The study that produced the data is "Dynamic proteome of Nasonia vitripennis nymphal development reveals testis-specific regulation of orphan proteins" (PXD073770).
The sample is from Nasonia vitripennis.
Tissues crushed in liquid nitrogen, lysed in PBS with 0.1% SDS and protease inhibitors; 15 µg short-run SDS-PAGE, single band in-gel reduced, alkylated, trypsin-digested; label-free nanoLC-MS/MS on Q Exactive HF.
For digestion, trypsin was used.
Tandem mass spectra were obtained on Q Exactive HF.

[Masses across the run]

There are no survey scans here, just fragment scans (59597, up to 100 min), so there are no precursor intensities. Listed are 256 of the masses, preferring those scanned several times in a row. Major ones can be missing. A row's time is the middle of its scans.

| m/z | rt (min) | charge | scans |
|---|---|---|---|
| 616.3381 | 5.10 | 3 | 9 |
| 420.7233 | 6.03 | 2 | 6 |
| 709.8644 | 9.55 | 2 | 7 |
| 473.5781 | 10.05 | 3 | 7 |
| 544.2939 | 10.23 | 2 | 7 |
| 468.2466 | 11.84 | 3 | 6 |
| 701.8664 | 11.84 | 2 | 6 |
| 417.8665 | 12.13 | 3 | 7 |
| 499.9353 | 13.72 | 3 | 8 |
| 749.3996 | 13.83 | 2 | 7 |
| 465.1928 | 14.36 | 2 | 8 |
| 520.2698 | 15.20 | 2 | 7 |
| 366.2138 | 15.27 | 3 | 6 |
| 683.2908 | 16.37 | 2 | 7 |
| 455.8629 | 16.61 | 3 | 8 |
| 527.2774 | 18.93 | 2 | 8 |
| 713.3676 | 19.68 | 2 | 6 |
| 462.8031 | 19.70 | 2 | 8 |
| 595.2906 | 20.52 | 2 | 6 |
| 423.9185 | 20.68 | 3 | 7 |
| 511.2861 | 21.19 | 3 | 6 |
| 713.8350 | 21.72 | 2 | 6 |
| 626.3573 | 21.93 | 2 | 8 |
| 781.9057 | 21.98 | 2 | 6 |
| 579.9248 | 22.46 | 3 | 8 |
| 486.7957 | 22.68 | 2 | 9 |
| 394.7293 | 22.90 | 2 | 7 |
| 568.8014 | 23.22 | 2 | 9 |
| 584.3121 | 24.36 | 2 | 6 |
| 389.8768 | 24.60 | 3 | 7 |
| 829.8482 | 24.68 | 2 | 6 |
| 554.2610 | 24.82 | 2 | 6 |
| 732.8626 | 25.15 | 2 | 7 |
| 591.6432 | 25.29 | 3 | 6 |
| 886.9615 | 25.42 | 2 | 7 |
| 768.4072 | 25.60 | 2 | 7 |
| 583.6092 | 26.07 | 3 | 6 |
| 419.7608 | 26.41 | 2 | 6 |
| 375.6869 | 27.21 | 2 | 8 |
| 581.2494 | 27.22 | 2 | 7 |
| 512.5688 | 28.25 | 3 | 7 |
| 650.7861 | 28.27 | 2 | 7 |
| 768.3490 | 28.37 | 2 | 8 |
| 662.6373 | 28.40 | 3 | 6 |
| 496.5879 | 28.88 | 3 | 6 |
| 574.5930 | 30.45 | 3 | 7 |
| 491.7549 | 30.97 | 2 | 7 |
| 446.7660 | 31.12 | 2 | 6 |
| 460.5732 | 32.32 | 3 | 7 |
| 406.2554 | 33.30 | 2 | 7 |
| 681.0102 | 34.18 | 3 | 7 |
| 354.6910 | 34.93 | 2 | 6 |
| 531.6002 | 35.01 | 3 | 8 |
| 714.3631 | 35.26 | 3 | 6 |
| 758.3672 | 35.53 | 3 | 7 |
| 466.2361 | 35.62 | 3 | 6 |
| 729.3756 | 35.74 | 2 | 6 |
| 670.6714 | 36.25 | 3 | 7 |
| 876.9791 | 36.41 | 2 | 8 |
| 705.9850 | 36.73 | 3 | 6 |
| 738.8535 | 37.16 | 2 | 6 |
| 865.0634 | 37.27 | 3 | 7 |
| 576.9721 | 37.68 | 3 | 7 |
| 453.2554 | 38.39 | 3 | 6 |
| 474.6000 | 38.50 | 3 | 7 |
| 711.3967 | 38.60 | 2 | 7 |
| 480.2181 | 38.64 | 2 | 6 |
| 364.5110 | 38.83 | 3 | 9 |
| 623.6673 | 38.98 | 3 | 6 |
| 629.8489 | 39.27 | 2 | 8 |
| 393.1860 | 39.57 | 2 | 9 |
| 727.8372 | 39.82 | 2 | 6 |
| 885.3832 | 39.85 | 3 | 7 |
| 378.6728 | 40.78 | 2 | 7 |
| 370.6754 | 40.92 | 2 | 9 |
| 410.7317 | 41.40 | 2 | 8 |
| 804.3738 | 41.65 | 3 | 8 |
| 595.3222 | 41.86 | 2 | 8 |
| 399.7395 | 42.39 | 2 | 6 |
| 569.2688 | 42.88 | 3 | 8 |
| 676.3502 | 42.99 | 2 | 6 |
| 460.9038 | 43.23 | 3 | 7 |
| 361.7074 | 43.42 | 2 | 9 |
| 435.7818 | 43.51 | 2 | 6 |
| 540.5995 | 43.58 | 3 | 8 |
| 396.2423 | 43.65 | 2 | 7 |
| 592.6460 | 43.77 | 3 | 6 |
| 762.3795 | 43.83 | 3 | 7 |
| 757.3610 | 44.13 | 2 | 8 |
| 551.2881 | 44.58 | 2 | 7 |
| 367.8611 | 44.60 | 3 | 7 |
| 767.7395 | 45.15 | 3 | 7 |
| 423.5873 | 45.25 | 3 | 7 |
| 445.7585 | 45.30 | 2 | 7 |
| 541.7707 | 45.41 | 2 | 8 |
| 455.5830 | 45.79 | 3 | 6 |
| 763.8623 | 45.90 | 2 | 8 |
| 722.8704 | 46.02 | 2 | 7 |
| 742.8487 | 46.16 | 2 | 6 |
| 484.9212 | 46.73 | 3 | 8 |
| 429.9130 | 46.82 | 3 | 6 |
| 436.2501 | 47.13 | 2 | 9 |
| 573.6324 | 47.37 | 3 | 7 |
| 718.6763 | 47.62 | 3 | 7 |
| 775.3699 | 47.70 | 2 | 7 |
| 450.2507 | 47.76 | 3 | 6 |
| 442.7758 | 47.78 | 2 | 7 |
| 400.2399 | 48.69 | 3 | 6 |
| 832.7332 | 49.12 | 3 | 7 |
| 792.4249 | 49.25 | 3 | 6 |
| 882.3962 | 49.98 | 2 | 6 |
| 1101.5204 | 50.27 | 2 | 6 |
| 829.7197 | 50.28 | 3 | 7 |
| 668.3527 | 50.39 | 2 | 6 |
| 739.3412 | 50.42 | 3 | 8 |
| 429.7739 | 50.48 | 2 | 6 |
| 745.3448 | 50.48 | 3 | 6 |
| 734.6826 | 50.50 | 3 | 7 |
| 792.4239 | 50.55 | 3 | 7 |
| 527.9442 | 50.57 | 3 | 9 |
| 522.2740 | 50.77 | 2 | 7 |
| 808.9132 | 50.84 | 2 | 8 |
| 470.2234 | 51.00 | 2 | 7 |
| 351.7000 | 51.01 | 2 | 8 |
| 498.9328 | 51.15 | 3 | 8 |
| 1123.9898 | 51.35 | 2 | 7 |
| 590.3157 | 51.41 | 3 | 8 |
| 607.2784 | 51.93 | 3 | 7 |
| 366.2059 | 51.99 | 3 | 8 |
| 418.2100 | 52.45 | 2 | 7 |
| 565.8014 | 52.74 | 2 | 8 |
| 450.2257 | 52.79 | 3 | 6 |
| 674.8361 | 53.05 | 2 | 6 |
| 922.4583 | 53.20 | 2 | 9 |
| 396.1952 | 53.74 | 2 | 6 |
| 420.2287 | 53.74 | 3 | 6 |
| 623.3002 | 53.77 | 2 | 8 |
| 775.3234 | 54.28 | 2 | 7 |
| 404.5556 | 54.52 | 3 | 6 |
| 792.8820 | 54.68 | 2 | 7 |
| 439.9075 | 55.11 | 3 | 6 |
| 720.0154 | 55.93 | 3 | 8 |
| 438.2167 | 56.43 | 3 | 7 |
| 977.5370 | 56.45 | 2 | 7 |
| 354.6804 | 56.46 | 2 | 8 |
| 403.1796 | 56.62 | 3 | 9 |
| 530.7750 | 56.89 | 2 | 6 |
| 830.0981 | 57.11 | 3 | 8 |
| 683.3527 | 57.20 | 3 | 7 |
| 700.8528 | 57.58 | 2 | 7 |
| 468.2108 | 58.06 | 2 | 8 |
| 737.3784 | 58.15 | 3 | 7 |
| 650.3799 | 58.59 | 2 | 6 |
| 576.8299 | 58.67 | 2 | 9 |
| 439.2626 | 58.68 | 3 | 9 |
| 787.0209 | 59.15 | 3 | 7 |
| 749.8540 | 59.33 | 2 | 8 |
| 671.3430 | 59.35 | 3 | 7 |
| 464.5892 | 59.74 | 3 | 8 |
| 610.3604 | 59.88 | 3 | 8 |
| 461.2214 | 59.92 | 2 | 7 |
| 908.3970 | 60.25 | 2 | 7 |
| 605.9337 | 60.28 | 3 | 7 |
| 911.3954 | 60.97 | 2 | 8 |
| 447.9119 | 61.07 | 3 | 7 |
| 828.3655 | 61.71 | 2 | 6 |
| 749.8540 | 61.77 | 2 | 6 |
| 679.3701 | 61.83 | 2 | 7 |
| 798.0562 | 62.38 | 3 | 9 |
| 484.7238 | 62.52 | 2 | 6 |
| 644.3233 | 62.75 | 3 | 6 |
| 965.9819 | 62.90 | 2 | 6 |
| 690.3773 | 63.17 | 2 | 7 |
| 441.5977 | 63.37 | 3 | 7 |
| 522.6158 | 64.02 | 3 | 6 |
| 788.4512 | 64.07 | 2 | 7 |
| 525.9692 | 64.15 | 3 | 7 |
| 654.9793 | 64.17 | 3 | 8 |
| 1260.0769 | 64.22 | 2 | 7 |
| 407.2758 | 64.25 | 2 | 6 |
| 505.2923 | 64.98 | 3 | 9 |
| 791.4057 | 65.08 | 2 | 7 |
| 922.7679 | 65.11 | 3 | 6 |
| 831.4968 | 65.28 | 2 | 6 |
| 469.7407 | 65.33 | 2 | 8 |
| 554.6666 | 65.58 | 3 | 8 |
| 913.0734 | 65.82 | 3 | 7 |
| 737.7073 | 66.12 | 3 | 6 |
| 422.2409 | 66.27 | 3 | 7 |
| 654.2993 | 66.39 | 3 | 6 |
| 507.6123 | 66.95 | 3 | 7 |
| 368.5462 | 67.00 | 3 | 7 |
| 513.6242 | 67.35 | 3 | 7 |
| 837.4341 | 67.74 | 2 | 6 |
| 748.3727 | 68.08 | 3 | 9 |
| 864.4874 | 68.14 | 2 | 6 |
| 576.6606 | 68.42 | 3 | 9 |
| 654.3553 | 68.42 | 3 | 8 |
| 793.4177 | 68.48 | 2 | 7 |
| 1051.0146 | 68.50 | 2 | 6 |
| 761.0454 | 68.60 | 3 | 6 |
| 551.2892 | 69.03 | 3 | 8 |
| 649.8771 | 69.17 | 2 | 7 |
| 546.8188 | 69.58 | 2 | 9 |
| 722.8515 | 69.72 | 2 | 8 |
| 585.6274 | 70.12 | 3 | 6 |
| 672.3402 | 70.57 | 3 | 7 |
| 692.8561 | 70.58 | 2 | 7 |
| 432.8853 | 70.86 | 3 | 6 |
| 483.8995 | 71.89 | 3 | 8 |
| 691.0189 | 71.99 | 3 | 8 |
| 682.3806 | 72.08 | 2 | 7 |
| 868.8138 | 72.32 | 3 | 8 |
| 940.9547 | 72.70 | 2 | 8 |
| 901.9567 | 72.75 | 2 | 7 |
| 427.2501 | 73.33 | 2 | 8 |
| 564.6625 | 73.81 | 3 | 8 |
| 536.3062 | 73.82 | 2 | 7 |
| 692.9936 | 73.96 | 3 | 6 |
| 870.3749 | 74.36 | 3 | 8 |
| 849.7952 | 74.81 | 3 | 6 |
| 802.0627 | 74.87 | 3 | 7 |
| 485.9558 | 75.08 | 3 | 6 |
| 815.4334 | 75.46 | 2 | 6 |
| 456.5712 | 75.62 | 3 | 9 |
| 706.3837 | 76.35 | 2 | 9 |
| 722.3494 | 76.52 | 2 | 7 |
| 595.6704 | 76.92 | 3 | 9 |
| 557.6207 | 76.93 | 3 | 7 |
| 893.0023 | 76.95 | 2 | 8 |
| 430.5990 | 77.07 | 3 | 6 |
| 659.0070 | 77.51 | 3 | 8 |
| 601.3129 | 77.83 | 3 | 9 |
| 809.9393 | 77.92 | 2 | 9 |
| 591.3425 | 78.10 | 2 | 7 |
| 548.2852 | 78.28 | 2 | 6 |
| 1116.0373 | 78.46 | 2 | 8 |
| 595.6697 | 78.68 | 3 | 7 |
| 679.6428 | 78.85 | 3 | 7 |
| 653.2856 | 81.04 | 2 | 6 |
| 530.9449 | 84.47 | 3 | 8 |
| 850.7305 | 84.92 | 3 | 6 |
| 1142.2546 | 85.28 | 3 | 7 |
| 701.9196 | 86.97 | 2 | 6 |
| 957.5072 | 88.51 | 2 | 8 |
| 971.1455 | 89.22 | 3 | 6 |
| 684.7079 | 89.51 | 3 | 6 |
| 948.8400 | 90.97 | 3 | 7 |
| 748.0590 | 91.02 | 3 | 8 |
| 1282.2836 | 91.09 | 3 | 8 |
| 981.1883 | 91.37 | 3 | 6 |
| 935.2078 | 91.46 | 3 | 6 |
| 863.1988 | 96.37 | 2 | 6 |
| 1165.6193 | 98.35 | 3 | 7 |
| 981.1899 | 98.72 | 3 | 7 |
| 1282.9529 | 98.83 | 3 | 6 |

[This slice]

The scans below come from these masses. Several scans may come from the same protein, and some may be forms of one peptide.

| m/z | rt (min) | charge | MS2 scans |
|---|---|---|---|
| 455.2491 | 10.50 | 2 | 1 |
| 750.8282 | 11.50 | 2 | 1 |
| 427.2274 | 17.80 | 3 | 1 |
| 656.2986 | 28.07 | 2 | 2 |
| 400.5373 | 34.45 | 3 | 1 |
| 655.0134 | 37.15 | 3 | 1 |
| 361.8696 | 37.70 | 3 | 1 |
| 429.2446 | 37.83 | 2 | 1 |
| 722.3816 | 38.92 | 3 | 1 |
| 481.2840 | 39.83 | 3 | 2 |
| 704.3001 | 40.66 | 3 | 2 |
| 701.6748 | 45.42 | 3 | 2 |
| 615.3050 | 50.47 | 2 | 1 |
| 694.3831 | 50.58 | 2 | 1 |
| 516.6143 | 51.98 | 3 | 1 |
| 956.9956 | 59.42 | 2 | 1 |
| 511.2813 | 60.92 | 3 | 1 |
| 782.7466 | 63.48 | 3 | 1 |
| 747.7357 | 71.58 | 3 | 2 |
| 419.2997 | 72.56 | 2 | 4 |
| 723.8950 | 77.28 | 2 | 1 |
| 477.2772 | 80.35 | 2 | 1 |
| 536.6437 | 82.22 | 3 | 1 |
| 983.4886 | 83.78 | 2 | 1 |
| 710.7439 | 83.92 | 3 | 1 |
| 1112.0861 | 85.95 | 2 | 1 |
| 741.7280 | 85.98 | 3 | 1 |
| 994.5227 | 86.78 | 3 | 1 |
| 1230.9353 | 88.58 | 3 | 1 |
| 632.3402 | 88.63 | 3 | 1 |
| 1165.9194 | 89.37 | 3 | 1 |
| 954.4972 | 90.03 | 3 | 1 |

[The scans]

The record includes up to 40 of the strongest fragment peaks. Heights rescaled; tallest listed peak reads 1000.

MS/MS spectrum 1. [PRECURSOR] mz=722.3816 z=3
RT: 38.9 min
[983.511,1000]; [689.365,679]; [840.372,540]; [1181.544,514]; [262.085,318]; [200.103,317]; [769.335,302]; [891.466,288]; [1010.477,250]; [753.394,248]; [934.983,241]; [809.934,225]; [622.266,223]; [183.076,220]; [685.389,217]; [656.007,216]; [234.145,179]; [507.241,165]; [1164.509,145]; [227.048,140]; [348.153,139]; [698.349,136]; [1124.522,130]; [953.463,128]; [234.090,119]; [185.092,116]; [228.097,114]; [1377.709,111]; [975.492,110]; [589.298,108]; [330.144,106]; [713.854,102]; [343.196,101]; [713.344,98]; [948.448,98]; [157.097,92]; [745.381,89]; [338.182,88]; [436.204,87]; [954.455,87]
Top candidate: AQPSYLQPGRPQQLGENGPK
Certainty: probable
Also possible: none
Protein: MYND-type domain-containing protein (A0A7M7Q7P6)
Peak labels:
157.097 → int(PS-CO)
183.076 → b2-NH3
185.092 → int(PS)
200.103 → b2
330.144 → int(PSY-H2O)
348.153 → int(PSY)
589.298 → int(PSYLQ)
656.007 → y18³⁺
689.365 → y13²⁺
753.394 → y14²⁺
809.934 → y15²⁺
891.466 → y16²⁺
934.983 → y17²⁺
953.463 → y9-NH3
983.511 → y18²⁺
1377.709 → y13

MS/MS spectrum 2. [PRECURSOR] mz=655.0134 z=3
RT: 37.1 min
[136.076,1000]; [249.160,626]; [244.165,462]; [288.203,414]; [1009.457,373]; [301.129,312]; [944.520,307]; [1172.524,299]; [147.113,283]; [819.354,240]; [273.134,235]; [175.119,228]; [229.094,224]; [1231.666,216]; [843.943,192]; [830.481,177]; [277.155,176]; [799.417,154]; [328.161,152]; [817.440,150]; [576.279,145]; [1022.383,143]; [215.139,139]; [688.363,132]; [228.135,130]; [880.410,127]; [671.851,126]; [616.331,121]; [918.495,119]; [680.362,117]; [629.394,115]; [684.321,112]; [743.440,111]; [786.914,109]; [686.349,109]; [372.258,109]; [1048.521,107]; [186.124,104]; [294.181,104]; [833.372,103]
Top candidate: YLNNVQSSINSNGSIKPK
Certainty: secure
Also possible: none
Protein: Tetratricopeptide repeat protein 5 OB fold domain-containing protein (100118823, A0A7M7G468)
Peak labels:
136.076 → imm Y
147.113 → y1
228.135 → int(LN)
229.094 → int(NN)
244.165 → y2
249.160 → a2
277.155 → b2
328.161 → int(NNV)
372.258 → y3
616.331 → y12²⁺
629.394 → y6
671.851 → y13-NH3²⁺
680.362 → y13²⁺
743.440 → y7
786.914 → y15²⁺
830.481 → y8
843.943 → y16²⁺
944.520 → y9
1231.666 → y12
Probable second peptide in the scan: HYEFNESDLR, charge 2, m/z 655.29; its peaks: y1 175.119, y2 288.203, b2 301.129, y7 880.410, y8 1009.457, b8 1022.383, y9 1172.524

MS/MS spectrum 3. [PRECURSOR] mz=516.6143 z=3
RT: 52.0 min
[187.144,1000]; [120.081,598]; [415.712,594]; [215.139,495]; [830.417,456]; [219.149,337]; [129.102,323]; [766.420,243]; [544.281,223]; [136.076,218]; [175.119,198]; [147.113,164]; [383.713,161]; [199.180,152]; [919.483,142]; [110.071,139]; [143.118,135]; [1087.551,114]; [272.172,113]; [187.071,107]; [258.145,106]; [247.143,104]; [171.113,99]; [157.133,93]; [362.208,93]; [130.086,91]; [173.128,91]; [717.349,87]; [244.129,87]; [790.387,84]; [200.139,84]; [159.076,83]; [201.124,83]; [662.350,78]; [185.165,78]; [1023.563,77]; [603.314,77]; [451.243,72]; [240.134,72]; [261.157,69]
Top candidate: TLFVSGLPM[Oxidation]DAKPR
Certainty: probable
Also possible: none
Protein: RRM domain-containing protein (A0A7M7QSY6)
Peak labels:
120.081 → imm F
143.118 → int(GL-CO)
159.076 → int(DA-CO)
171.113 → int(GL)
175.119 → y1
187.071 → int(DA)
187.144 → a2
200.139 → int(AK)
215.139 → b2
219.149 → int(FV-CO)
240.134 → int(SGL-H2O)
244.129 → int(VSG)
247.143 → int(FV)
258.145 → int(SGL)
272.172 → y2
362.208 → b3
383.713 → y7-CH4SO²⁺
415.712 → y7²⁺
544.281 → y10²⁺
766.420 → y7-CH4SO
830.417 → y7
1023.563 → y10-CH4SO
1087.551 → y10

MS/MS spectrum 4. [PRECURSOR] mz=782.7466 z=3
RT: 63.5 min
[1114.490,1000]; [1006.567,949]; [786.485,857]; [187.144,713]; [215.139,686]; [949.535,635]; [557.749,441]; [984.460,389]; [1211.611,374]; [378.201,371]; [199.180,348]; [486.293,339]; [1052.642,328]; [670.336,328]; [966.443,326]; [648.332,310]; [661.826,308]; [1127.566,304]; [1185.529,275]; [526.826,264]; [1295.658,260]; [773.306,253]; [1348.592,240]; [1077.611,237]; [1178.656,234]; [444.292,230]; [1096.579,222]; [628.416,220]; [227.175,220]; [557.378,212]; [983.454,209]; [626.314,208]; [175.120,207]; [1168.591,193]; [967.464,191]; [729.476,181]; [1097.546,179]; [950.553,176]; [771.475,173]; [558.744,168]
Top candidate: IITHC[Carbamidomethyl]NTGSLATAGYGTALGVIR
Certainty: secure
Also possible: none
Protein: Methylthioribose-1-phosphate isomerase (100114382, A0A7M7G608)
Peak labels:
175.120 → y1
187.144 → int(IT-CO)
199.180 → a2
215.139 → int(IT)
227.175 → b2
444.292 → y4
557.378 → y5
626.314 → b12-H2O²⁺
628.416 → y6
661.826 → b13-H2O²⁺
786.485 → y8
966.443 → b9-H2O
984.460 → b9
1006.567 → y10
1077.611 → y11
1097.546 → b10
1168.591 → b11
1178.656 → y12

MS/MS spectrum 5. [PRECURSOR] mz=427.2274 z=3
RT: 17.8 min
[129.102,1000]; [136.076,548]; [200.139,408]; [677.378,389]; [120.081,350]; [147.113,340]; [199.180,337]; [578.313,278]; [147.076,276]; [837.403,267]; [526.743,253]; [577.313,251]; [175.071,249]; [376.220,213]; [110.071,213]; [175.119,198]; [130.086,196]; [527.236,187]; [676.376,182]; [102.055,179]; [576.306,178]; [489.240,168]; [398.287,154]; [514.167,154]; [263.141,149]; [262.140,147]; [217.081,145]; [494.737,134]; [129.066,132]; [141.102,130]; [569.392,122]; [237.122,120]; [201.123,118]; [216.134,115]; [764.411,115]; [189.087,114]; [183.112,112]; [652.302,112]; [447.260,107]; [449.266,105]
Top candidate: NLSKGEFQTQK
Certainty: probable
Also possible: none
Protein: Importin subunit alpha (A0A7M7Q0I1)
Peak labels:
102.055 → imm E
120.081 → imm F
129.102 → y1-H2O
130.086 → y1-NH3
147.113 → y1
200.139 → a2
376.220 → y3
494.737 → b9-NH3²⁺
837.403 → y7

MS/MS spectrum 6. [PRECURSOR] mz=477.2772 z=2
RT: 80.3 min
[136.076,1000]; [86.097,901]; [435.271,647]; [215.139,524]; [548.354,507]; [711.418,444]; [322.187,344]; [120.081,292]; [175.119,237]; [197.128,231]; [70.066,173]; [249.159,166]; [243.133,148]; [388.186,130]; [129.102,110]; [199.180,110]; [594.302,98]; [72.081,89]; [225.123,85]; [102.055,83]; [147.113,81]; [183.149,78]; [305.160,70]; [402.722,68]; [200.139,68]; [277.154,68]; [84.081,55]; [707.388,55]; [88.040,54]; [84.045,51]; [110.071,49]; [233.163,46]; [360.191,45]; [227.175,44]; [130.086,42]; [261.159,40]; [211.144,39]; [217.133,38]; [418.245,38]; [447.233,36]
Top candidate: ELYLLFR
Certainty: secure
Also possible: none
Protein: RRM domain-containing protein (A0A7M7QSY6)
Peak labels:
84.045 → imm E-H2O
86.097 → imm L/I
102.055 → a1
120.081 → imm F
136.076 → imm Y
175.119 → y1
199.180 → int(LL-CO)
215.139 → a2
225.123 → b2-H2O
227.175 → int(LL)
233.163 → int(LF-CO)
243.133 → b2
249.159 → int(LY-CO)
261.159 → int(LF)
277.154 → int(LY)
305.160 → y2-NH3
322.187 → y2
388.186 → b3-H2O
418.245 → y3-NH3
435.271 → y3
548.354 → y4
711.418 → y5

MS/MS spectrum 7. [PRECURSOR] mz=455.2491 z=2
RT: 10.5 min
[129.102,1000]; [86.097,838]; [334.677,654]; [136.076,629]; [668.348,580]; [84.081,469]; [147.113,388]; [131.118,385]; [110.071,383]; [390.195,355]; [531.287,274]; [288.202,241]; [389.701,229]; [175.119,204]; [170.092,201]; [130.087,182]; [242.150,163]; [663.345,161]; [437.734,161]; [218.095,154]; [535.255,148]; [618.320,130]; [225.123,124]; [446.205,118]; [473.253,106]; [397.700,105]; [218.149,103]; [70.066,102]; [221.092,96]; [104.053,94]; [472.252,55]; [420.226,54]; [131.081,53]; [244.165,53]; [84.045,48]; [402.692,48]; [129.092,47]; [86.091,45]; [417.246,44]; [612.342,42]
Top candidate: LQHNELR
Certainty: secure
Also possible: none
Protein: Uncharacterized protein (A0A7M7GEY7)
Peak labels:
84.045 → imm E-H2O
86.097 → imm L/I
110.071 → imm H
175.119 → y1
225.123 → b2-NH3
242.150 → b2
288.202 → y2
334.677 → y5²⁺
389.701 → y6-H2O²⁺
390.195 → y6-NH3²⁺
417.246 → y3
531.287 → y4
668.348 → y5

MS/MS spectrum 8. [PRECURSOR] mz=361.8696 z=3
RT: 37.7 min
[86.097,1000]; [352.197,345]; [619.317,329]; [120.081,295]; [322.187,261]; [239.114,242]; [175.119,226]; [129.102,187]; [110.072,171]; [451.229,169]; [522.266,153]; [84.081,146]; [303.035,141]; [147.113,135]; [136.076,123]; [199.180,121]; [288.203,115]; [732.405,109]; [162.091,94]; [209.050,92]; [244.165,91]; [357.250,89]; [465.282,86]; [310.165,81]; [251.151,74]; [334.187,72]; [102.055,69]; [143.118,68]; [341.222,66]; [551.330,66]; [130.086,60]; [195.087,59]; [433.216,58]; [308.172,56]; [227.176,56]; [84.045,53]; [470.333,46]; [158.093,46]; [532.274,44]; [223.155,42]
Top candidate: LTHLPAEFR
Certainty: secure
Also possible: none
Protein: Uncharacterized protein (A0A7M7GEY7)
Peak labels:
84.045 → imm E-H2O
86.097 → imm L/I
102.055 → imm E
110.072 → imm H
120.081 → imm F
158.093 → y1-NH3
175.119 → y1
223.155 → int(HL-CO)
239.114 → int(TH)
251.151 → int(HL)
310.165 → y5²⁺
322.187 → y2
334.187 → b3-H2O
352.197 → b3
433.216 → y3-H2O
451.229 → y3
465.282 → b4
522.266 → y4
619.317 → y5
732.405 → y6

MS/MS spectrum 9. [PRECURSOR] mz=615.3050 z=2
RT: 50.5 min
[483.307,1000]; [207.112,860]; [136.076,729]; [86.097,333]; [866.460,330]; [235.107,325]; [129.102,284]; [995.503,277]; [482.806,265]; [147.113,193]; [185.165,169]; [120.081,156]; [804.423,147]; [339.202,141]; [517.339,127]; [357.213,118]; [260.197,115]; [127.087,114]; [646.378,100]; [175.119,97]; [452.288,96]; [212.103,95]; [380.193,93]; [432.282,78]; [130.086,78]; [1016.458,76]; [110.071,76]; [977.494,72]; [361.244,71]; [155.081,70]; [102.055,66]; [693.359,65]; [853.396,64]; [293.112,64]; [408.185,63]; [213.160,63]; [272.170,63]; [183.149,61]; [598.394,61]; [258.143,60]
Top candidate: AYEGYEGSLLK
Certainty: secure
Also possible: none
Protein: RRM domain-containing protein (A0A7M7QSY6)
Peak labels:
86.097 → imm L/I
102.055 → imm E
129.102 → y1-H2O
130.086 → y1-NH3
136.076 → imm Y
147.113 → y1
207.112 → a2
235.107 → b2
258.143 → int(GSL)
260.197 → y2
293.112 → int(YE)
517.339 → y5
646.378 → y6
866.460 → y8
977.494 → y9-H2O
995.503 → y9

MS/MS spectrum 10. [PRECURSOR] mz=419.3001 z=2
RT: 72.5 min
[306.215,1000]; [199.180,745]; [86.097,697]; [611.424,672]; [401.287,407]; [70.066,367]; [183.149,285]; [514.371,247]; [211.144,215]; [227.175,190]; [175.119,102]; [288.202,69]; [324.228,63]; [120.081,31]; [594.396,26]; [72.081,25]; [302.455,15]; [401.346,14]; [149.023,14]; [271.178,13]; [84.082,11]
Top candidate: LLPLIIR
Certainty: favoured
Also possible: IIPILLR (outside chance)
These differ only by I and L, which have the same mass.
Protein: Importin subunit alpha (A0A7M7Q0I1), if the peptide is right
Peak labels under the best match:
70.066 → imm P
86.097 → imm L/I
175.119 → y1
183.149 → int(LP-CO)
199.180 → a2
211.144 → int(LP)
227.175 → b2
271.178 → y2-NH3
288.202 → y2
306.215 → y5²⁺
324.228 → b3
401.287 → y3
514.371 → y4
594.396 → y5-NH3
611.424 → y5

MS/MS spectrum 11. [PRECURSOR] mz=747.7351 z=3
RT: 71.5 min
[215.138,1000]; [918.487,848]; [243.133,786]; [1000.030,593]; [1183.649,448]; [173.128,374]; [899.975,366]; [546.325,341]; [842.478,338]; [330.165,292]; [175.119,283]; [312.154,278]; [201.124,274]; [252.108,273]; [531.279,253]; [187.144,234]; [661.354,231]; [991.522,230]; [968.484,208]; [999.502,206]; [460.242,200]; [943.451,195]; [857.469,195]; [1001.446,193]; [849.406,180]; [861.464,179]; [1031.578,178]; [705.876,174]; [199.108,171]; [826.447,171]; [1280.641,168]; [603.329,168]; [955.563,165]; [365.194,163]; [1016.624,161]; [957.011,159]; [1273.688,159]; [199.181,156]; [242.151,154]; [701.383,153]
Top candidate: LESLFLQHNQIGSLDGTLQK
Certainty: secure
Also possible: none
Protein: Uncharacterized protein (A0A7M7GEY7)
Peak labels:
173.128 → int(SL-CO)
201.124 → int(SL)
215.138 → a2
242.151 → int(LQ)
243.133 → b2
252.108 → int(HN)
312.154 → b3-H2O
330.165 → b3
546.325 → y5
661.354 → y6
705.876 → y13²⁺
826.447 → y15²⁺
861.464 → y8
899.975 → y16²⁺
918.487 → y9
991.522 → y18-NH3²⁺
1000.030 → y18²⁺
1031.578 → y10
1273.688 → y12

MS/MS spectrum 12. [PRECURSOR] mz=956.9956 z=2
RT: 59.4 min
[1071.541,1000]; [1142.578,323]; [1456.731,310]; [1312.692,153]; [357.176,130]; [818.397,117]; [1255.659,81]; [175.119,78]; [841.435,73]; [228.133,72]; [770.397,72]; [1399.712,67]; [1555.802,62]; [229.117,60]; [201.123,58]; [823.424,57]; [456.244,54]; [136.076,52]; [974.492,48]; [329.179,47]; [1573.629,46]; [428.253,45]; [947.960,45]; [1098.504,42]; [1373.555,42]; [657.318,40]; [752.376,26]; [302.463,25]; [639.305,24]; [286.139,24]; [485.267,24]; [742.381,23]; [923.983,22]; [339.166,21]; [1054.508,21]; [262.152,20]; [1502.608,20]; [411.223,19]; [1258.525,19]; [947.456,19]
Top candidate: AGVEVGSGLAPGVGSQELER at M+1
Certainty: secure
Also possible: none
Protein: RRM domain-containing protein (A0A7M7QSY6)
Peak labels:
175.119 → y1
201.123 → int(VE-CO)
228.133 → b3
229.117 → int(VE)
286.139 → int(GVE)
329.179 → a4
339.166 → b4-H2O
357.176 → b4
456.244 → b5
639.305 → b8-H2O
657.318 → b8
770.397 → b9
818.397 → y7
823.424 → b10-H2O
841.435 → b10
974.492 → y9
1054.508 → y10-NH3
1071.541 → y10
1142.578 → y11
1255.659 → y12
1312.692 → y13
1399.712 → y14
1456.731 → y15
1555.802 → y16

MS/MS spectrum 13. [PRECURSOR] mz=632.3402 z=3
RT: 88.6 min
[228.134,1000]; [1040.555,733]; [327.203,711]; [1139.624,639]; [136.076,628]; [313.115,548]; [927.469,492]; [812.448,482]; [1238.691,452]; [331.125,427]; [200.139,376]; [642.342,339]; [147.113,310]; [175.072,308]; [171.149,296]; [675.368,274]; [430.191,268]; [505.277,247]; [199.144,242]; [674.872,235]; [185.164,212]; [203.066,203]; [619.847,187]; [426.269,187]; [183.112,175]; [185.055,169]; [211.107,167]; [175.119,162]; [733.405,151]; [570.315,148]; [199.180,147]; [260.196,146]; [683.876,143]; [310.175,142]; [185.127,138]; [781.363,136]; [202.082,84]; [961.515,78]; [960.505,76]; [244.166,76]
Top candidate: DSQVVQVVLDGIHNMLK
Certainty: secure
Also possible: none
Protein: Importin subunit alpha (A0A7M7Q0I1)
Peak labels:
147.113 → y1
171.149 → int(VV-CO)
175.072 → a2
185.055 → b2-H2O
199.144 → int(VV)
200.139 → int(QV-CO)
203.066 → b2
228.134 → int(QV)
260.196 → y2
313.115 → b3-H2O
327.203 → int(QVV)
331.125 → b3
426.269 → int(VVQV)
430.191 → b4
505.277 → y4
570.315 → y10²⁺
619.847 → y11²⁺
642.342 → y5
674.872 → y12-H2O²⁺
675.368 → y12-NH3²⁺
683.876 → y12²⁺
733.405 → y13²⁺
812.448 → y7
927.469 → y8
1040.555 → y9
1139.624 → y10
1238.691 → y11

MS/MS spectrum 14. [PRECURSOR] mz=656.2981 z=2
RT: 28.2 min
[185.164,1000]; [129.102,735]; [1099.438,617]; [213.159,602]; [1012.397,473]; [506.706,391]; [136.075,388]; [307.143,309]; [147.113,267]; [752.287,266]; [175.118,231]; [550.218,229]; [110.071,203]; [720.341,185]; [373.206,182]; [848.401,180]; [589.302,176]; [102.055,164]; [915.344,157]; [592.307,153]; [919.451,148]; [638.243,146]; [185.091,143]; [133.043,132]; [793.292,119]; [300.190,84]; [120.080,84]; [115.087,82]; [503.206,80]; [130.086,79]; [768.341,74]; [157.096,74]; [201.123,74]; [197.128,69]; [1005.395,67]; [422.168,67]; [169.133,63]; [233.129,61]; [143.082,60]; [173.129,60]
Top candidate: VISPYNSEDC[Carbamidomethyl]K
Certainty: secure
Also possible: none
Protein: Pyruvate dehydrogenase E1 component subunit beta (A0A7M7G6J2)
Peak labels:
102.055 → imm E
129.102 → y1-H2O
130.086 → y1-NH3
133.043 → imm C(cam)
136.075 → imm Y
147.113 → y1
157.096 → int(SP-CO)
173.129 → int(IS-CO)
185.091 → int(SP)
185.164 → a2
201.123 → int(IS)
213.159 → b2
300.190 → b3
307.143 → y2
422.168 → y3
506.706 → y8²⁺
550.218 → y9²⁺
638.243 → y5
752.287 → y6
915.344 → y7
1012.397 → y8
1099.438 → y9

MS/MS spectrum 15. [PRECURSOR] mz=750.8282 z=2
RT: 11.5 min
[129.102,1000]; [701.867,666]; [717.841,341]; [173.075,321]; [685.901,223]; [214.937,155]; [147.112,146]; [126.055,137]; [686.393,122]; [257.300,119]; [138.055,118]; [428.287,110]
Top candidate: no reliable match

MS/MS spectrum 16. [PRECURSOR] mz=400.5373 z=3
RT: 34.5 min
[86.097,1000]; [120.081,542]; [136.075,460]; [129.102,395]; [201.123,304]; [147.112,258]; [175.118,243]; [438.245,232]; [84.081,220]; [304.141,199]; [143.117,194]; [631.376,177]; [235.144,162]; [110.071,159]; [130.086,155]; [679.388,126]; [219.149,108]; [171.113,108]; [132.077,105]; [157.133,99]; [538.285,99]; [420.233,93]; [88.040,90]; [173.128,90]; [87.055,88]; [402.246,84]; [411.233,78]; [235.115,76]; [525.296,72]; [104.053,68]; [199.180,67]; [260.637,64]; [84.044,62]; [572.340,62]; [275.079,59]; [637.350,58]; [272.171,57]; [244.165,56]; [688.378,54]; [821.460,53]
Top candidate: NC[Carbamidomethyl]FVGALPHGK
Certainty: probable
Also possible: none
Protein: Tetratricopeptide repeat protein 5 OB fold domain-containing protein (100118823, A0A7M7G468)
Peak labels:
84.081 → imm K-NH3
86.097 → imm L/I
87.055 → a1
110.071 → imm H
120.081 → imm F
129.102 → y1-H2O
130.086 → y1-NH3
147.112 → y1
275.079 → b2
420.233 → y4-H2O
438.245 → y4
679.388 → y7

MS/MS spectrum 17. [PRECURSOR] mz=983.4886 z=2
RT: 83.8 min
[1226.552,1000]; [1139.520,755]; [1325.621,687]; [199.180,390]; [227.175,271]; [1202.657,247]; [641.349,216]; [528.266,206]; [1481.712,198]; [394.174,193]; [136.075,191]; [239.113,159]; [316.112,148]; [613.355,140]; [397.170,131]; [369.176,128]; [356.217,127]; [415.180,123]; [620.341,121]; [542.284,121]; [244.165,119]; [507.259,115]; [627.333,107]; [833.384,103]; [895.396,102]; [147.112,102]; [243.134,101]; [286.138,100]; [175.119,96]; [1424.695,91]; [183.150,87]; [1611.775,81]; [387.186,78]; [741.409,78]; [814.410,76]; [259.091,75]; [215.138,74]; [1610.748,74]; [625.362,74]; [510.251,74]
Top candidate: LIEEGVVSPFC[Carbamidomethyl]DLLSC[Carbamidomethyl]K
Certainty: secure
Also possible: none
Protein: Importin subunit alpha (A0A7M7Q0I1)
Peak labels:
147.112 → y1
199.180 → a2
215.138 → int(IE-CO)
227.175 → b2
243.134 → int(IE)
259.091 → int(EE)
286.138 → int(EGV)
316.112 → int(EEG)
356.217 → b3
394.174 → y3
415.180 → int(EEGV)
507.259 → y4
542.284 → b5
613.355 → a6
620.341 → y5
641.349 → b6
895.396 → y7
1139.520 → y9
1226.552 → y10
1325.621 → y11
1424.695 → y12
1481.712 → y13
1610.748 → y14

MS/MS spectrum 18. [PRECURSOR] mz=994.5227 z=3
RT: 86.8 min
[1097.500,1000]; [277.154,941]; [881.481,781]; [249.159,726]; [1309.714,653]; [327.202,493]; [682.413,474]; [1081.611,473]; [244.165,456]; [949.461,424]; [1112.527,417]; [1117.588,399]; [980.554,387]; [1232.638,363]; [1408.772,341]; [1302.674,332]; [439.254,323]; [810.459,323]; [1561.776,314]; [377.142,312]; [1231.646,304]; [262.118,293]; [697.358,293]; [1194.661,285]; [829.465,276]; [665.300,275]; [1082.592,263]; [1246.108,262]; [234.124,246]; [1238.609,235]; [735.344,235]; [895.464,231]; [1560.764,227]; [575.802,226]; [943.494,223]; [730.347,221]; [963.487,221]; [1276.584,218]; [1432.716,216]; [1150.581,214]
Top candidate: IYLQDNPVLC[Carbamidomethyl]DAGLVDLTVALEVNHAK at M+1
Certainty: probable
Also possible: none
Protein: Uncharacterized protein (A0A7M7GEY7)
Peak labels:
249.159 → a2
277.154 → b2
697.358 → y6
730.347 → b6-NH3
810.459 → y7
881.481 → y8
943.494 → b8
980.554 → y9
1081.611 → y10
1117.588 → y21²⁺
1194.661 → y11
1309.714 → y12
1408.772 → y13

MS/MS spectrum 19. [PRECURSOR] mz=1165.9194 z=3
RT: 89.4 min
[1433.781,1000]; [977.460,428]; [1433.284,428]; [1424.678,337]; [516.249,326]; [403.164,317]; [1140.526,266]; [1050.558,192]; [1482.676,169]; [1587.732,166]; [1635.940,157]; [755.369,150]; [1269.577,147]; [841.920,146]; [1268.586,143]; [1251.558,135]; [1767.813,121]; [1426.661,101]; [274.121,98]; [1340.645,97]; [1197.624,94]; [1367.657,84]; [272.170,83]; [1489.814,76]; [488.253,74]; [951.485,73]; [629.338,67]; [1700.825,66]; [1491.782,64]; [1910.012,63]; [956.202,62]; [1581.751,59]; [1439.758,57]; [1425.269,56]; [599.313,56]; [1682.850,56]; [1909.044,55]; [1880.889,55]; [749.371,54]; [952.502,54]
Top candidate: SAIRDPDPVVFLENELLYGVQYPMSDEALSK
Certainty: probable
Also possible: none
Protein: Pyruvate dehydrogenase E1 component subunit beta (A0A7M7G6J2)
Peak labels:
488.253 → int(VQYP)
599.313 → b11²⁺
749.371 → y7
755.369 → b7
841.920 → b15²⁺
951.485 → b9
977.460 → y9
1050.558 → b10
1140.526 → y10
1197.624 → b11
1251.558 → y11-NH3
1268.586 → y11
1367.657 → y12
1424.678 → y13
1439.758 → b13
1587.732 → y14
1682.850 → b15
1700.825 → y15

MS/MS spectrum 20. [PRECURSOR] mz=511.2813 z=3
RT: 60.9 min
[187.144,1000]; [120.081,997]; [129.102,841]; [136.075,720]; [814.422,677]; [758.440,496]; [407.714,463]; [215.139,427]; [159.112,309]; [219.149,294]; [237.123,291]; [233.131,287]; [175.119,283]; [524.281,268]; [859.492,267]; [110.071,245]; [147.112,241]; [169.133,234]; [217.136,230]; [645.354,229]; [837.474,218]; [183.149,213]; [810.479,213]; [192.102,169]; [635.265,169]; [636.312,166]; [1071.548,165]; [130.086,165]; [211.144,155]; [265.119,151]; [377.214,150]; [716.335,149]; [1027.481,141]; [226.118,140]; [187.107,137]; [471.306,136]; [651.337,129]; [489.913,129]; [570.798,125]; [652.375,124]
Relative to scan 3, the neutral mass is about 16.00 Da lighter. The peaks in common include that scan's b2 and y1. Moved by the same mass, divided by the ion's charge: that scan's y7 to 814.422, y7²⁺ to 407.714.
Top candidate: TLFVSGLPMDAKPR
Certainty: probable
Also possible: none
Protein: RRM domain-containing protein (A0A7M7QSY6)
Peak labels:
120.081 → imm F
175.119 → y1
187.144 → a2
215.139 → b2
407.714 → y7²⁺
471.306 → y4
814.422 → y7
Probable second peptide in the scan: M[Oxidation]LMIEMDKFTTR, charge 3, m/z 511.25; its peaks: y3 377.214, y4 524.281, y5 652.375, y8 1027.481

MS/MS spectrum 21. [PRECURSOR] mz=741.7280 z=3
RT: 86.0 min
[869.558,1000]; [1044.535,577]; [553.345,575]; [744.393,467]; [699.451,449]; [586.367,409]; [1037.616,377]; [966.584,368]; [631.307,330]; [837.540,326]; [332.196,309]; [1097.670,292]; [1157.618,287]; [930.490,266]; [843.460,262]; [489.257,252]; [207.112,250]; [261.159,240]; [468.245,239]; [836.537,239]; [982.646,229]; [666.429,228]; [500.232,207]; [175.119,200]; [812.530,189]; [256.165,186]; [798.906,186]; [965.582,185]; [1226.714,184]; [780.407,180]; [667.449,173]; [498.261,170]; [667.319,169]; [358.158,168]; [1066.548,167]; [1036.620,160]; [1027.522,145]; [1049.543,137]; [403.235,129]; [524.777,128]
Top candidate: GPVQGEVLNTAINSVLYSSFK
Certainty: probable
Also possible: none
Protein: Carboxylic ester hydrolase (A0A7M7TEJ3)
Peak labels:
468.245 → y4
631.307 → y5
744.393 → y6
843.460 → y7
930.490 → y8
1044.535 → y9
1066.548 → b11
1157.618 → y10
Probable second peptide in the scan: IFALAEGILPPIAR, charge 2, m/z 740.95; its peaks: y1 175.119, b2 261.159, b3 332.196, y5 553.345, y6 666.429, y8 836.537, y9 965.582, y10 1036.620

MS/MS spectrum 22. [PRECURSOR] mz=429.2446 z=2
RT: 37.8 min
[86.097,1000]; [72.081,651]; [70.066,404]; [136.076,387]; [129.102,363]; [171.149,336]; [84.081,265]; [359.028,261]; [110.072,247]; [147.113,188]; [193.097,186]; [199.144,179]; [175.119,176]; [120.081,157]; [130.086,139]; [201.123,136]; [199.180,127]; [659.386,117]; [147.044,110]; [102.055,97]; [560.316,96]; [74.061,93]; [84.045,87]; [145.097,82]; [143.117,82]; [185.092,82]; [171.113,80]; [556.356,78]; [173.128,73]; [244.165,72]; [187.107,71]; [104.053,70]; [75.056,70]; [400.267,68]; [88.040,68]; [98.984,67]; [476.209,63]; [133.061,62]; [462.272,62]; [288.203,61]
Top candidate: DQNLVLR
Certainty: uncertain
Also possible: none
Protein: Carboxylic ester hydrolase (A0A7M7TEJ3), if the peptide is right
Peak labels:
72.081 → imm V
84.045 → imm Q-NH3
86.097 → imm L/I
88.040 → a1
175.119 → y1
288.203 → y2

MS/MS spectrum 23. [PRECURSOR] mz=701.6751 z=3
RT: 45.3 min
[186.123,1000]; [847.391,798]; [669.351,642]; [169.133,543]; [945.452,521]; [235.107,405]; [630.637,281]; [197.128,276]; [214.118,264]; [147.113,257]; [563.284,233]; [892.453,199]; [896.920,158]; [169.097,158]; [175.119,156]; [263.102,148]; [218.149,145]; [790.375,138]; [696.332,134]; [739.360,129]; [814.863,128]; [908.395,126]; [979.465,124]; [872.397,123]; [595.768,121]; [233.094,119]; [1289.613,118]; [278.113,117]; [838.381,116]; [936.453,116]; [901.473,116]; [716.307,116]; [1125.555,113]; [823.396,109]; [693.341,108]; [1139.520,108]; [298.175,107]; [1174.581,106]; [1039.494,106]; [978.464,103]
Top candidate: NVPVTDSTDEDDIDKQLAK
Certainty: probable
Also possible: none
Protein: Importin subunit alpha (A0A7M7Q0I1)
Peak labels:
147.113 → y1
169.133 → int(VP-CO)
186.123 → a2
197.128 → int(VP)
214.118 → b2
218.149 → y2
298.175 → int(PVT)
630.637 → y17³⁺
739.360 → y13²⁺
838.381 → y15-H2O²⁺
847.391 → y15²⁺
896.920 → y16²⁺
936.453 → y17-H2O²⁺
945.452 → y17²⁺
1174.581 → y10
1289.613 → y11

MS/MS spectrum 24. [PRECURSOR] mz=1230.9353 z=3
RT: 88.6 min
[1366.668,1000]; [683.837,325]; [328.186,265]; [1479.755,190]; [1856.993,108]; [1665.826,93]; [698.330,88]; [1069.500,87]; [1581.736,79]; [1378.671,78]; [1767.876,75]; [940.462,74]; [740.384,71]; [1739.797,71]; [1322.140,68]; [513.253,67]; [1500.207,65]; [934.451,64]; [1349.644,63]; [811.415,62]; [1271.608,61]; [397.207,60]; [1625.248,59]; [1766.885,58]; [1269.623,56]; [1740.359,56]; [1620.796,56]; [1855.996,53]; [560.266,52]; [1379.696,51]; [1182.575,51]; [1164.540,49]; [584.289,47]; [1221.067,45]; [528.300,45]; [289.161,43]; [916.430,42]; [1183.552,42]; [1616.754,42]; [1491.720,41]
Top candidate: VLDLSYNELTTLEDTSETWLPSLEELNASHNR at M+1
Certainty: secure
Also possible: none
Protein: Uncharacterized protein (A0A7M7GEY7)
Peak labels:
289.161 → y2
328.186 → b3
397.207 → y7-H2O²⁺
513.253 → y4
528.300 → b5
584.289 → y5
683.837 → y12²⁺
698.330 → y6
740.384 → y13²⁺
811.415 → y7
916.430 → b8-H2O
934.451 → b8
940.462 → y8
1069.500 → y9
1164.540 → y20²⁺
1182.575 → y10
1221.067 → y21²⁺
1269.623 → y11
1271.608 → y22²⁺
1322.140 → y23²⁺
1349.644 → y12-NH3
1366.668 → y12
1378.671 → y24²⁺
1479.755 → y13
1491.720 → y26-NH3²⁺
1500.207 → y26²⁺
1581.736 → y27²⁺
1616.754 → y28-NH3²⁺
1625.248 → y28²⁺
1665.826 → y14
1766.885 → y15
1767.876 → y15 iso1

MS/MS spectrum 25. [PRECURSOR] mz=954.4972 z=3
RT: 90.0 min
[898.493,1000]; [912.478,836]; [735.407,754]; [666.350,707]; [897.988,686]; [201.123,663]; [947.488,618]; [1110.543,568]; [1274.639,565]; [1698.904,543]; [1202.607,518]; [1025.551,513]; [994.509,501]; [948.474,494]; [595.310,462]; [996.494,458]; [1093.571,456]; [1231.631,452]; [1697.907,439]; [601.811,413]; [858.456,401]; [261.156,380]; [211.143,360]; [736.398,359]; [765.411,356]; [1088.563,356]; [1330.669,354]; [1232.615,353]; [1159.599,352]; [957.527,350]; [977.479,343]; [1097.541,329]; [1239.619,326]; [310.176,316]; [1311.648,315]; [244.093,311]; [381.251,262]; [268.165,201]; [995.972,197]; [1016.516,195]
Top candidate: SLSNFAVDEVIKETSDVIFVAGIDYK at M+2
Certainty: favoured
Also possible: SLSN[Deamidated]FAVDEVIKETSDVIFVAGIDYK at M+1 (outside chance)
Deamidation and a 13C precursor both add about 1 Da.
Protein: Carboxylic ester hydrolase (A0A7M7TEJ3)
Peak labels under the best match:
201.123 → b2
310.176 → y2
595.310 → y5
666.350 → y6
765.411 → y7
912.478 → y8
1025.551 → y9
1088.563 → b20-H2O²⁺

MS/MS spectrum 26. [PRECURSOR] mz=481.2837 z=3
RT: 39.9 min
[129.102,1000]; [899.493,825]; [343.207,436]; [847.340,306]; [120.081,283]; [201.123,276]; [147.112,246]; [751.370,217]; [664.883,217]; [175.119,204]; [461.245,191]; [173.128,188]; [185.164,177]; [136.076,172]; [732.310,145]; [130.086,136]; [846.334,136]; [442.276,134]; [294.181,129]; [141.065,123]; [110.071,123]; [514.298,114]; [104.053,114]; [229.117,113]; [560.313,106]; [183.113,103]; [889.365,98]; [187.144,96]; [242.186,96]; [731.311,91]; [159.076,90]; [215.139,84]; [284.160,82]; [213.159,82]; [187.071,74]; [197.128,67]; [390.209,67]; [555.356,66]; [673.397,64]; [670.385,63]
Top candidate: ISTLKPELVANTR
Certainty: secure
Also possible: none
Protein: Uncharacterized protein (A0A7M7GEY7)
Peak labels:
173.128 → a2
175.119 → y1
183.113 → b2-H2O
201.123 → b2
284.160 → b3-H2O
390.209 → y3
461.245 → y4
514.298 → y9²⁺
560.313 → y5
664.883 → y12²⁺
673.397 → y6
899.493 → y8
Probable second peptide in the scan: WKGTDDADLVPAR, charge 3, m/z 481.91; its peaks: y3 343.207, y4 442.276, y5 555.356, y6 670.385, b8 889.365

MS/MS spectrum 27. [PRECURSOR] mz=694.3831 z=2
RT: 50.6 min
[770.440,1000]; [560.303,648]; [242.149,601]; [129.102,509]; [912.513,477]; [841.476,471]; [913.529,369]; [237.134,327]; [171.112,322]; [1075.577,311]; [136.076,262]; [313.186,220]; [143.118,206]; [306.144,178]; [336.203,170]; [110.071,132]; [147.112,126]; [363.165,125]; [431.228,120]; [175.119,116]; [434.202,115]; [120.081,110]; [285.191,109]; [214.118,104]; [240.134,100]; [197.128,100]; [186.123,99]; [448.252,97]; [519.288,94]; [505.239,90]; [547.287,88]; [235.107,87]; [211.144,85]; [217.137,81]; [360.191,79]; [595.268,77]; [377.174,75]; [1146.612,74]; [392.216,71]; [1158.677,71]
Top candidate: GIAAYAAPLPASSAK
Certainty: secure
Also possible: none
Protein: Cuticle protein 6 (103316959, A0A7M7HD28)
Peak labels:
129.102 → y1-H2O
136.076 → imm Y
143.118 → a2
147.112 → y1
171.112 → b2
211.144 → int(PL)
235.107 → int(AY)
240.134 → int(AAP)
242.149 → b3
285.191 → a4
306.144 → int(AAY)
313.186 → b4
392.216 → y4
448.252 → y10-NH3²⁺
519.288 → a6
547.287 → b6
560.303 → y6
770.440 → y8
841.476 → y9
912.513 → y10
1075.577 → y11
1146.612 → y12

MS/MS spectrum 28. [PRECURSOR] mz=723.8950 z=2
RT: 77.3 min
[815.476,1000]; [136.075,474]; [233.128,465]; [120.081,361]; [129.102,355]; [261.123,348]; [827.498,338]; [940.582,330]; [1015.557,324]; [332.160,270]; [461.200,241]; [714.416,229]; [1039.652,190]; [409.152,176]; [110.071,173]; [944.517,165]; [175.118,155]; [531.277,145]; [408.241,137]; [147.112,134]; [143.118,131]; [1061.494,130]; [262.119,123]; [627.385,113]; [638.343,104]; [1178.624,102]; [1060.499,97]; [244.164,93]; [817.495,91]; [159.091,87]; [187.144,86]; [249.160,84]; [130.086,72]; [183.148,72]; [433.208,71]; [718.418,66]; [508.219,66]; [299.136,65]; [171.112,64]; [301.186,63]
Top candidate: GIPYAEPPLGYLR at M+1
Certainty: secure
Also possible: none
Protein: Carboxylic ester hydrolase (A0A7M7TEJ3)
Peak labels:
136.075 → imm Y
143.118 → a2
171.112 → b2
175.118 → y1
332.160 → int(PYA)
408.241 → y7²⁺
461.200 → int(PYAE)
638.343 → y11²⁺
718.418 → y6
815.476 → y7
944.517 → y8
1015.557 → y9
1178.624 → y10

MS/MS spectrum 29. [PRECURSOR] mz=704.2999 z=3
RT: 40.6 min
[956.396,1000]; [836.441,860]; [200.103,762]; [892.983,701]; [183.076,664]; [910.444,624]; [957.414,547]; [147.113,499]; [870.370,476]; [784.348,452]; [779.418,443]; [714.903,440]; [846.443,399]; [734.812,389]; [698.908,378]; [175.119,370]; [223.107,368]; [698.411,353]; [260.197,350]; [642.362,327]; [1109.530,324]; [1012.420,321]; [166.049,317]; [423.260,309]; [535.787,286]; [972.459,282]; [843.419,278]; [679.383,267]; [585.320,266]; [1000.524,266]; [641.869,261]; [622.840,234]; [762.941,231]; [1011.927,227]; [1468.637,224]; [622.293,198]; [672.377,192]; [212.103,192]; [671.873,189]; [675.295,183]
Top candidate: AQGDGDVDEDHEEYQYLK
Certainty: secure
Also possible: none
Protein: Thymidylate synthase (100122819, A0A7M7G7K6)
Peak labels:
147.113 → y1
183.076 → b2-NH3
200.103 → b2
260.197 → y2
423.260 → y3
734.812 → y11²⁺
784.348 → y12²⁺
843.419 → y6
870.370 → y14²⁺
956.396 → y16²⁺
972.459 → y7
1011.927 → y17-NH3²⁺
1012.420 → y17-NH3²⁺ iso1
1109.530 → y8
1468.637 → y11

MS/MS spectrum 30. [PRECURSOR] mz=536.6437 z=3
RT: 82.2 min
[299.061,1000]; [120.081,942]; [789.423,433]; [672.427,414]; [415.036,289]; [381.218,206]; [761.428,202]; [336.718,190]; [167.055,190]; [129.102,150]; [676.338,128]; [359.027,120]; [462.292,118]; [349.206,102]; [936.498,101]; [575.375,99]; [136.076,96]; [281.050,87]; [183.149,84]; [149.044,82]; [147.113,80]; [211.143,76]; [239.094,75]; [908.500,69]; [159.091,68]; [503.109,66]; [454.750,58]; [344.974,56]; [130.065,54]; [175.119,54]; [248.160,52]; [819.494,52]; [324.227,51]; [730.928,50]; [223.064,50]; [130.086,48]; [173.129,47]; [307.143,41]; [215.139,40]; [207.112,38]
Top candidate: FSLRDGIFPLLTTK
Certainty: secure
Also possible: none
Protein: Thymidylate synthase (100122819, A0A7M7G7K6)
Peak labels:
120.081 → imm F
129.102 → y1-H2O
130.086 → y1-NH3
147.113 → y1
183.149 → int(PL-CO)
207.112 → a2
211.143 → int(PL)
215.139 → int(LT)
248.160 → y2
324.227 → int(PLL)
336.718 → y6²⁺
349.206 → y3
462.292 → y4
575.375 → y5
672.427 → y6
676.338 → b6
730.928 → y13²⁺
761.428 → a7
789.423 → b7
819.494 → y7
908.500 → a8
936.498 → b8

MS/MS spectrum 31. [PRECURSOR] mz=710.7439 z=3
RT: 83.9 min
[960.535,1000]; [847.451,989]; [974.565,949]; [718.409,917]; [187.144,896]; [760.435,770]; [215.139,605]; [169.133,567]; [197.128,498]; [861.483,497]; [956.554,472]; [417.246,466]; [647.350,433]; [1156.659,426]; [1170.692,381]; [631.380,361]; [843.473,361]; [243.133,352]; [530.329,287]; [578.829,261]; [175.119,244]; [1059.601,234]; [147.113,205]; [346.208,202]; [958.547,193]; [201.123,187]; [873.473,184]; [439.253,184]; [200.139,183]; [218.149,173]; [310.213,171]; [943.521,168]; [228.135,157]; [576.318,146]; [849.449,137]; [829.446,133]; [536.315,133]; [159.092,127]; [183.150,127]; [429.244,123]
Top candidate: TIPLHLDALPVLESTLAQAK
Certainty: secure
Also possible: none
Protein: [histone H3]-trimethyl-L-lysine(4) demethylase (A0A7M7G4J3)
Peak labels:
147.113 → y1
187.144 → a2
197.128 → b2-H2O
200.139 → y2-H2O
201.123 → y2-NH3
215.139 → b2
218.149 → y2
243.133 → int(LE)
310.213 → int(LPV)
346.208 → y3
417.246 → y4
439.253 → int(PVLE)
530.329 → y5
536.315 → b10²⁺
576.318 → int(PLHLD)
578.829 → y11²⁺
631.380 → y6
647.350 → int(PLHLDA)
718.409 → y7
829.446 → y8-H2O
843.473 → b8-H2O
847.451 → y8
861.483 → b8
956.554 → b9-H2O
958.547 → y18²⁺
960.535 → y9
974.565 → b9
1059.601 → y10
1156.659 → y11
1170.692 → b11

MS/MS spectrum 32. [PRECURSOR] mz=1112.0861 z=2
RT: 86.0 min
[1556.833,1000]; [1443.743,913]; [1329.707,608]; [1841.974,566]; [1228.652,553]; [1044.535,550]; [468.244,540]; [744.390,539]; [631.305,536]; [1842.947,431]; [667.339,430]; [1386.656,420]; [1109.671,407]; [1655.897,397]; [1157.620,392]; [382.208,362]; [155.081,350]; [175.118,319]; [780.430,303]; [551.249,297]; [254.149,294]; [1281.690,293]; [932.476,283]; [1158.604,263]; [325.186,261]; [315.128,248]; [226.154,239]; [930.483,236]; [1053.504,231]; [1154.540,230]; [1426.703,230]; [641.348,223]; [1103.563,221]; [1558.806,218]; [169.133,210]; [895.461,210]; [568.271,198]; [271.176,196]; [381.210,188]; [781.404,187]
The same neutral mass as scan 21, in a different charge state and at about the same time. Shared peaks include that scan's y4, y5, y6, y8, y9 and y10.
Top candidate: GPVQGEVLNTAINSVLYSSFK
Certainty: secure
Also possible: none
Protein: Carboxylic ester hydrolase (A0A7M7TEJ3)
Peak labels:
155.081 → b2
226.154 → a3
254.149 → b3
315.128 → int(QGE)
325.186 → int(PVQ)
381.210 → y3
382.208 → b4
468.244 → y4
551.249 → b6-NH3
568.271 → b6
631.305 → y5
667.339 → b7
744.390 → y6
780.430 → b8
930.483 → y8
1044.535 → y9
1103.563 → parent-NH3²⁺
1157.620 → y10
1228.652 → y11
1329.707 → y12
1426.703 → y13-NH3
1443.743 → y13
1556.833 → y14
1655.897 → y15
1841.974 → y17
1842.947 → b18

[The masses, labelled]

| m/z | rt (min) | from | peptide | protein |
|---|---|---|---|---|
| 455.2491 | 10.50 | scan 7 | LQHNELR | Uncharacterized protein (A0A7M7GEY7) |
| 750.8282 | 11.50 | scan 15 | unknown | - |
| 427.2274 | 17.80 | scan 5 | NLSKGEFQTQK | Importin subunit alpha (A0A7M7Q0I1) |
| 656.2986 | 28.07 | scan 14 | VISPYNSEDC[Carbamidomethyl]K | Pyruvate dehydrogenase E1 component subunit beta (A0A7M7G6J2) |
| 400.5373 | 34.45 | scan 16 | NC[Carbamidomethyl]FVGALPHGK | Tetratricopeptide repeat protein 5 OB fold domain-containing protein (A0A7M7G468) |
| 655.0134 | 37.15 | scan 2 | YLNNVQSSINSNGSIKPK | Tetratricopeptide repeat protein 5 OB fold domain-containing protein (A0A7M7G468) |
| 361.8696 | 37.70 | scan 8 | LTHLPAEFR | Uncharacterized protein (A0A7M7GEY7) |
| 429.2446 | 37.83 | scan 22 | DQNLVLR (only a guess) | Carboxylic ester hydrolase (A0A7M7TEJ3), if the peptide is right |
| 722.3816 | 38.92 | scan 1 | AQPSYLQPGRPQQLGENGPK | MYND-type domain-containing protein (A0A7M7Q7P6) |
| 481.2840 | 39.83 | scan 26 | ISTLKPELVANTR | Uncharacterized protein (A0A7M7GEY7) |
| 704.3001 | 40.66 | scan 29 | AQGDGDVDEDHEEYQYLK | Thymidylate synthase (A0A7M7G7K6) |
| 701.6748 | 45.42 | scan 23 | NVPVTDSTDEDDIDKQLAK | Importin subunit alpha (A0A7M7Q0I1) |
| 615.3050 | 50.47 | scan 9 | AYEGYEGSLLK | RRM domain-containing protein (A0A7M7QSY6) |
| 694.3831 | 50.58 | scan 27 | GIAAYAAPLPASSAK | Cuticle protein 6 (A0A7M7HD28) |
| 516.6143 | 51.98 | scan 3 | TLFVSGLPM[Oxidation]DAKPR | RRM domain-containing protein (A0A7M7QSY6) |
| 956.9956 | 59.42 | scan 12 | AGVEVGSGLAPGVGSQELER at M+1 | RRM domain-containing protein (A0A7M7QSY6) |
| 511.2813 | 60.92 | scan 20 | TLFVSGLPMDAKPR | RRM domain-containing protein (A0A7M7QSY6) |
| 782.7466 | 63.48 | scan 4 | IITHC[Carbamidomethyl]NTGSLATAGYGTALGVIR | Methylthioribose-1-phosphate isomerase (A0A7M7G608) |
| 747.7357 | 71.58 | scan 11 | LESLFLQHNQIGSLDGTLQK | Uncharacterized protein (A0A7M7GEY7) |
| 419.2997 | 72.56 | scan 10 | LLPLIIR (uncertain) | Importin subunit alpha (A0A7M7Q0I1), if the peptide is right |
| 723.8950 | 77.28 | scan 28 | GIPYAEPPLGYLR at M+1 | Carboxylic ester hydrolase (A0A7M7TEJ3) |
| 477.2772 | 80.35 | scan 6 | ELYLLFR | RRM domain-containing protein (A0A7M7QSY6) |
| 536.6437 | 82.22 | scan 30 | FSLRDGIFPLLTTK | Thymidylate synthase (A0A7M7G7K6) |
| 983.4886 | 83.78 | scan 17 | LIEEGVVSPFC[Carbamidomethyl]DLLSC[Carbamidomethyl]K | Importin subunit alpha (A0A7M7Q0I1) |
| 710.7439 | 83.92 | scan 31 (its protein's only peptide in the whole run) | TIPLHLDALPVLESTLAQAK | [histone H3]-trimethyl-L-lysine(4) demethylase (A0A7M7G4J3) (rests on one peptide) |
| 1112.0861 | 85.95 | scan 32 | GPVQGEVLNTAINSVLYSSFK | Carboxylic ester hydrolase (A0A7M7TEJ3) |
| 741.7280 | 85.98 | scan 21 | GPVQGEVLNTAINSVLYSSFK | Carboxylic ester hydrolase (A0A7M7TEJ3) |
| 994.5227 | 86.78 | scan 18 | IYLQDNPVLC[Carbamidomethyl]DAGLVDLTVALEVNHAK at M+1 | Uncharacterized protein (A0A7M7GEY7) |
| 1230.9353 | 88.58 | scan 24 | VLDLSYNELTTLEDTSETWLPSLEELNASHNR at M+1 | Uncharacterized protein (A0A7M7GEY7) |
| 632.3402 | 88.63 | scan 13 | DSQVVQVVLDGIHNMLK | Importin subunit alpha (A0A7M7Q0I1) |
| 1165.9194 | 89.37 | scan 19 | SAIRDPDPVVFLENELLYGVQYPMSDEALSK | Pyruvate dehydrogenase E1 component subunit beta (A0A7M7G6J2) |
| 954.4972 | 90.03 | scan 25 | SLSNFAVDEVIKETSDVIFVAGIDYK at M+2 (uncertain) | Carboxylic ester hydrolase (A0A7M7TEJ3) |

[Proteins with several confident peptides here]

- Scans 2 and 16: 2 peptides of Tetratricopeptide repeat protein 5 OB fold domain-containing protein (100118823, A0A7M7G468). These scans cover residues 137-147 and 282-299 of its 451 residues.
- Scans 3, 6, 9, 12 and 20: 4 peptides of RRM domain-containing protein (A0A7M7QSY6). These scans cover residues 141-160 and 353-384 of its 655 residues.
- Scans 5, 13, 17 and 23: 4 peptides of Importin subunit alpha (A0A7M7Q0I1). These scans cover residues 55-73, 379-389 and 410-443 of its 521 residues. Scan 10 may belong here too.
- Scans 7, 8, 11, 18, 24 and 26: 6 peptides of Uncharacterized protein (A0A7M7GEY7). These scans cover residues 267-275, 280-299, 440-446, 486-517, 542-554 and 566-592 of its 642 residues.
- Scans 14 and 19: 2 peptides of Pyruvate dehydrogenase E1 component subunit beta (A0A7M7G6J2). These scans cover residues 166-176 and 181-211 of its 353 residues.
- Scans 21, 25, 28 and 32: 3 peptides of Carboxylic ester hydrolase (A0A7M7TEJ3). These scans cover residues 33-66 and 395-420 of its 563 residues. Scan 22 may belong here too.
- Scans 29 and 30: 2 peptides of Thymidylate synthase (100122819, A0A7M7G7K6). These scans cover residues 17-34 and 64-77 of its 313 residues.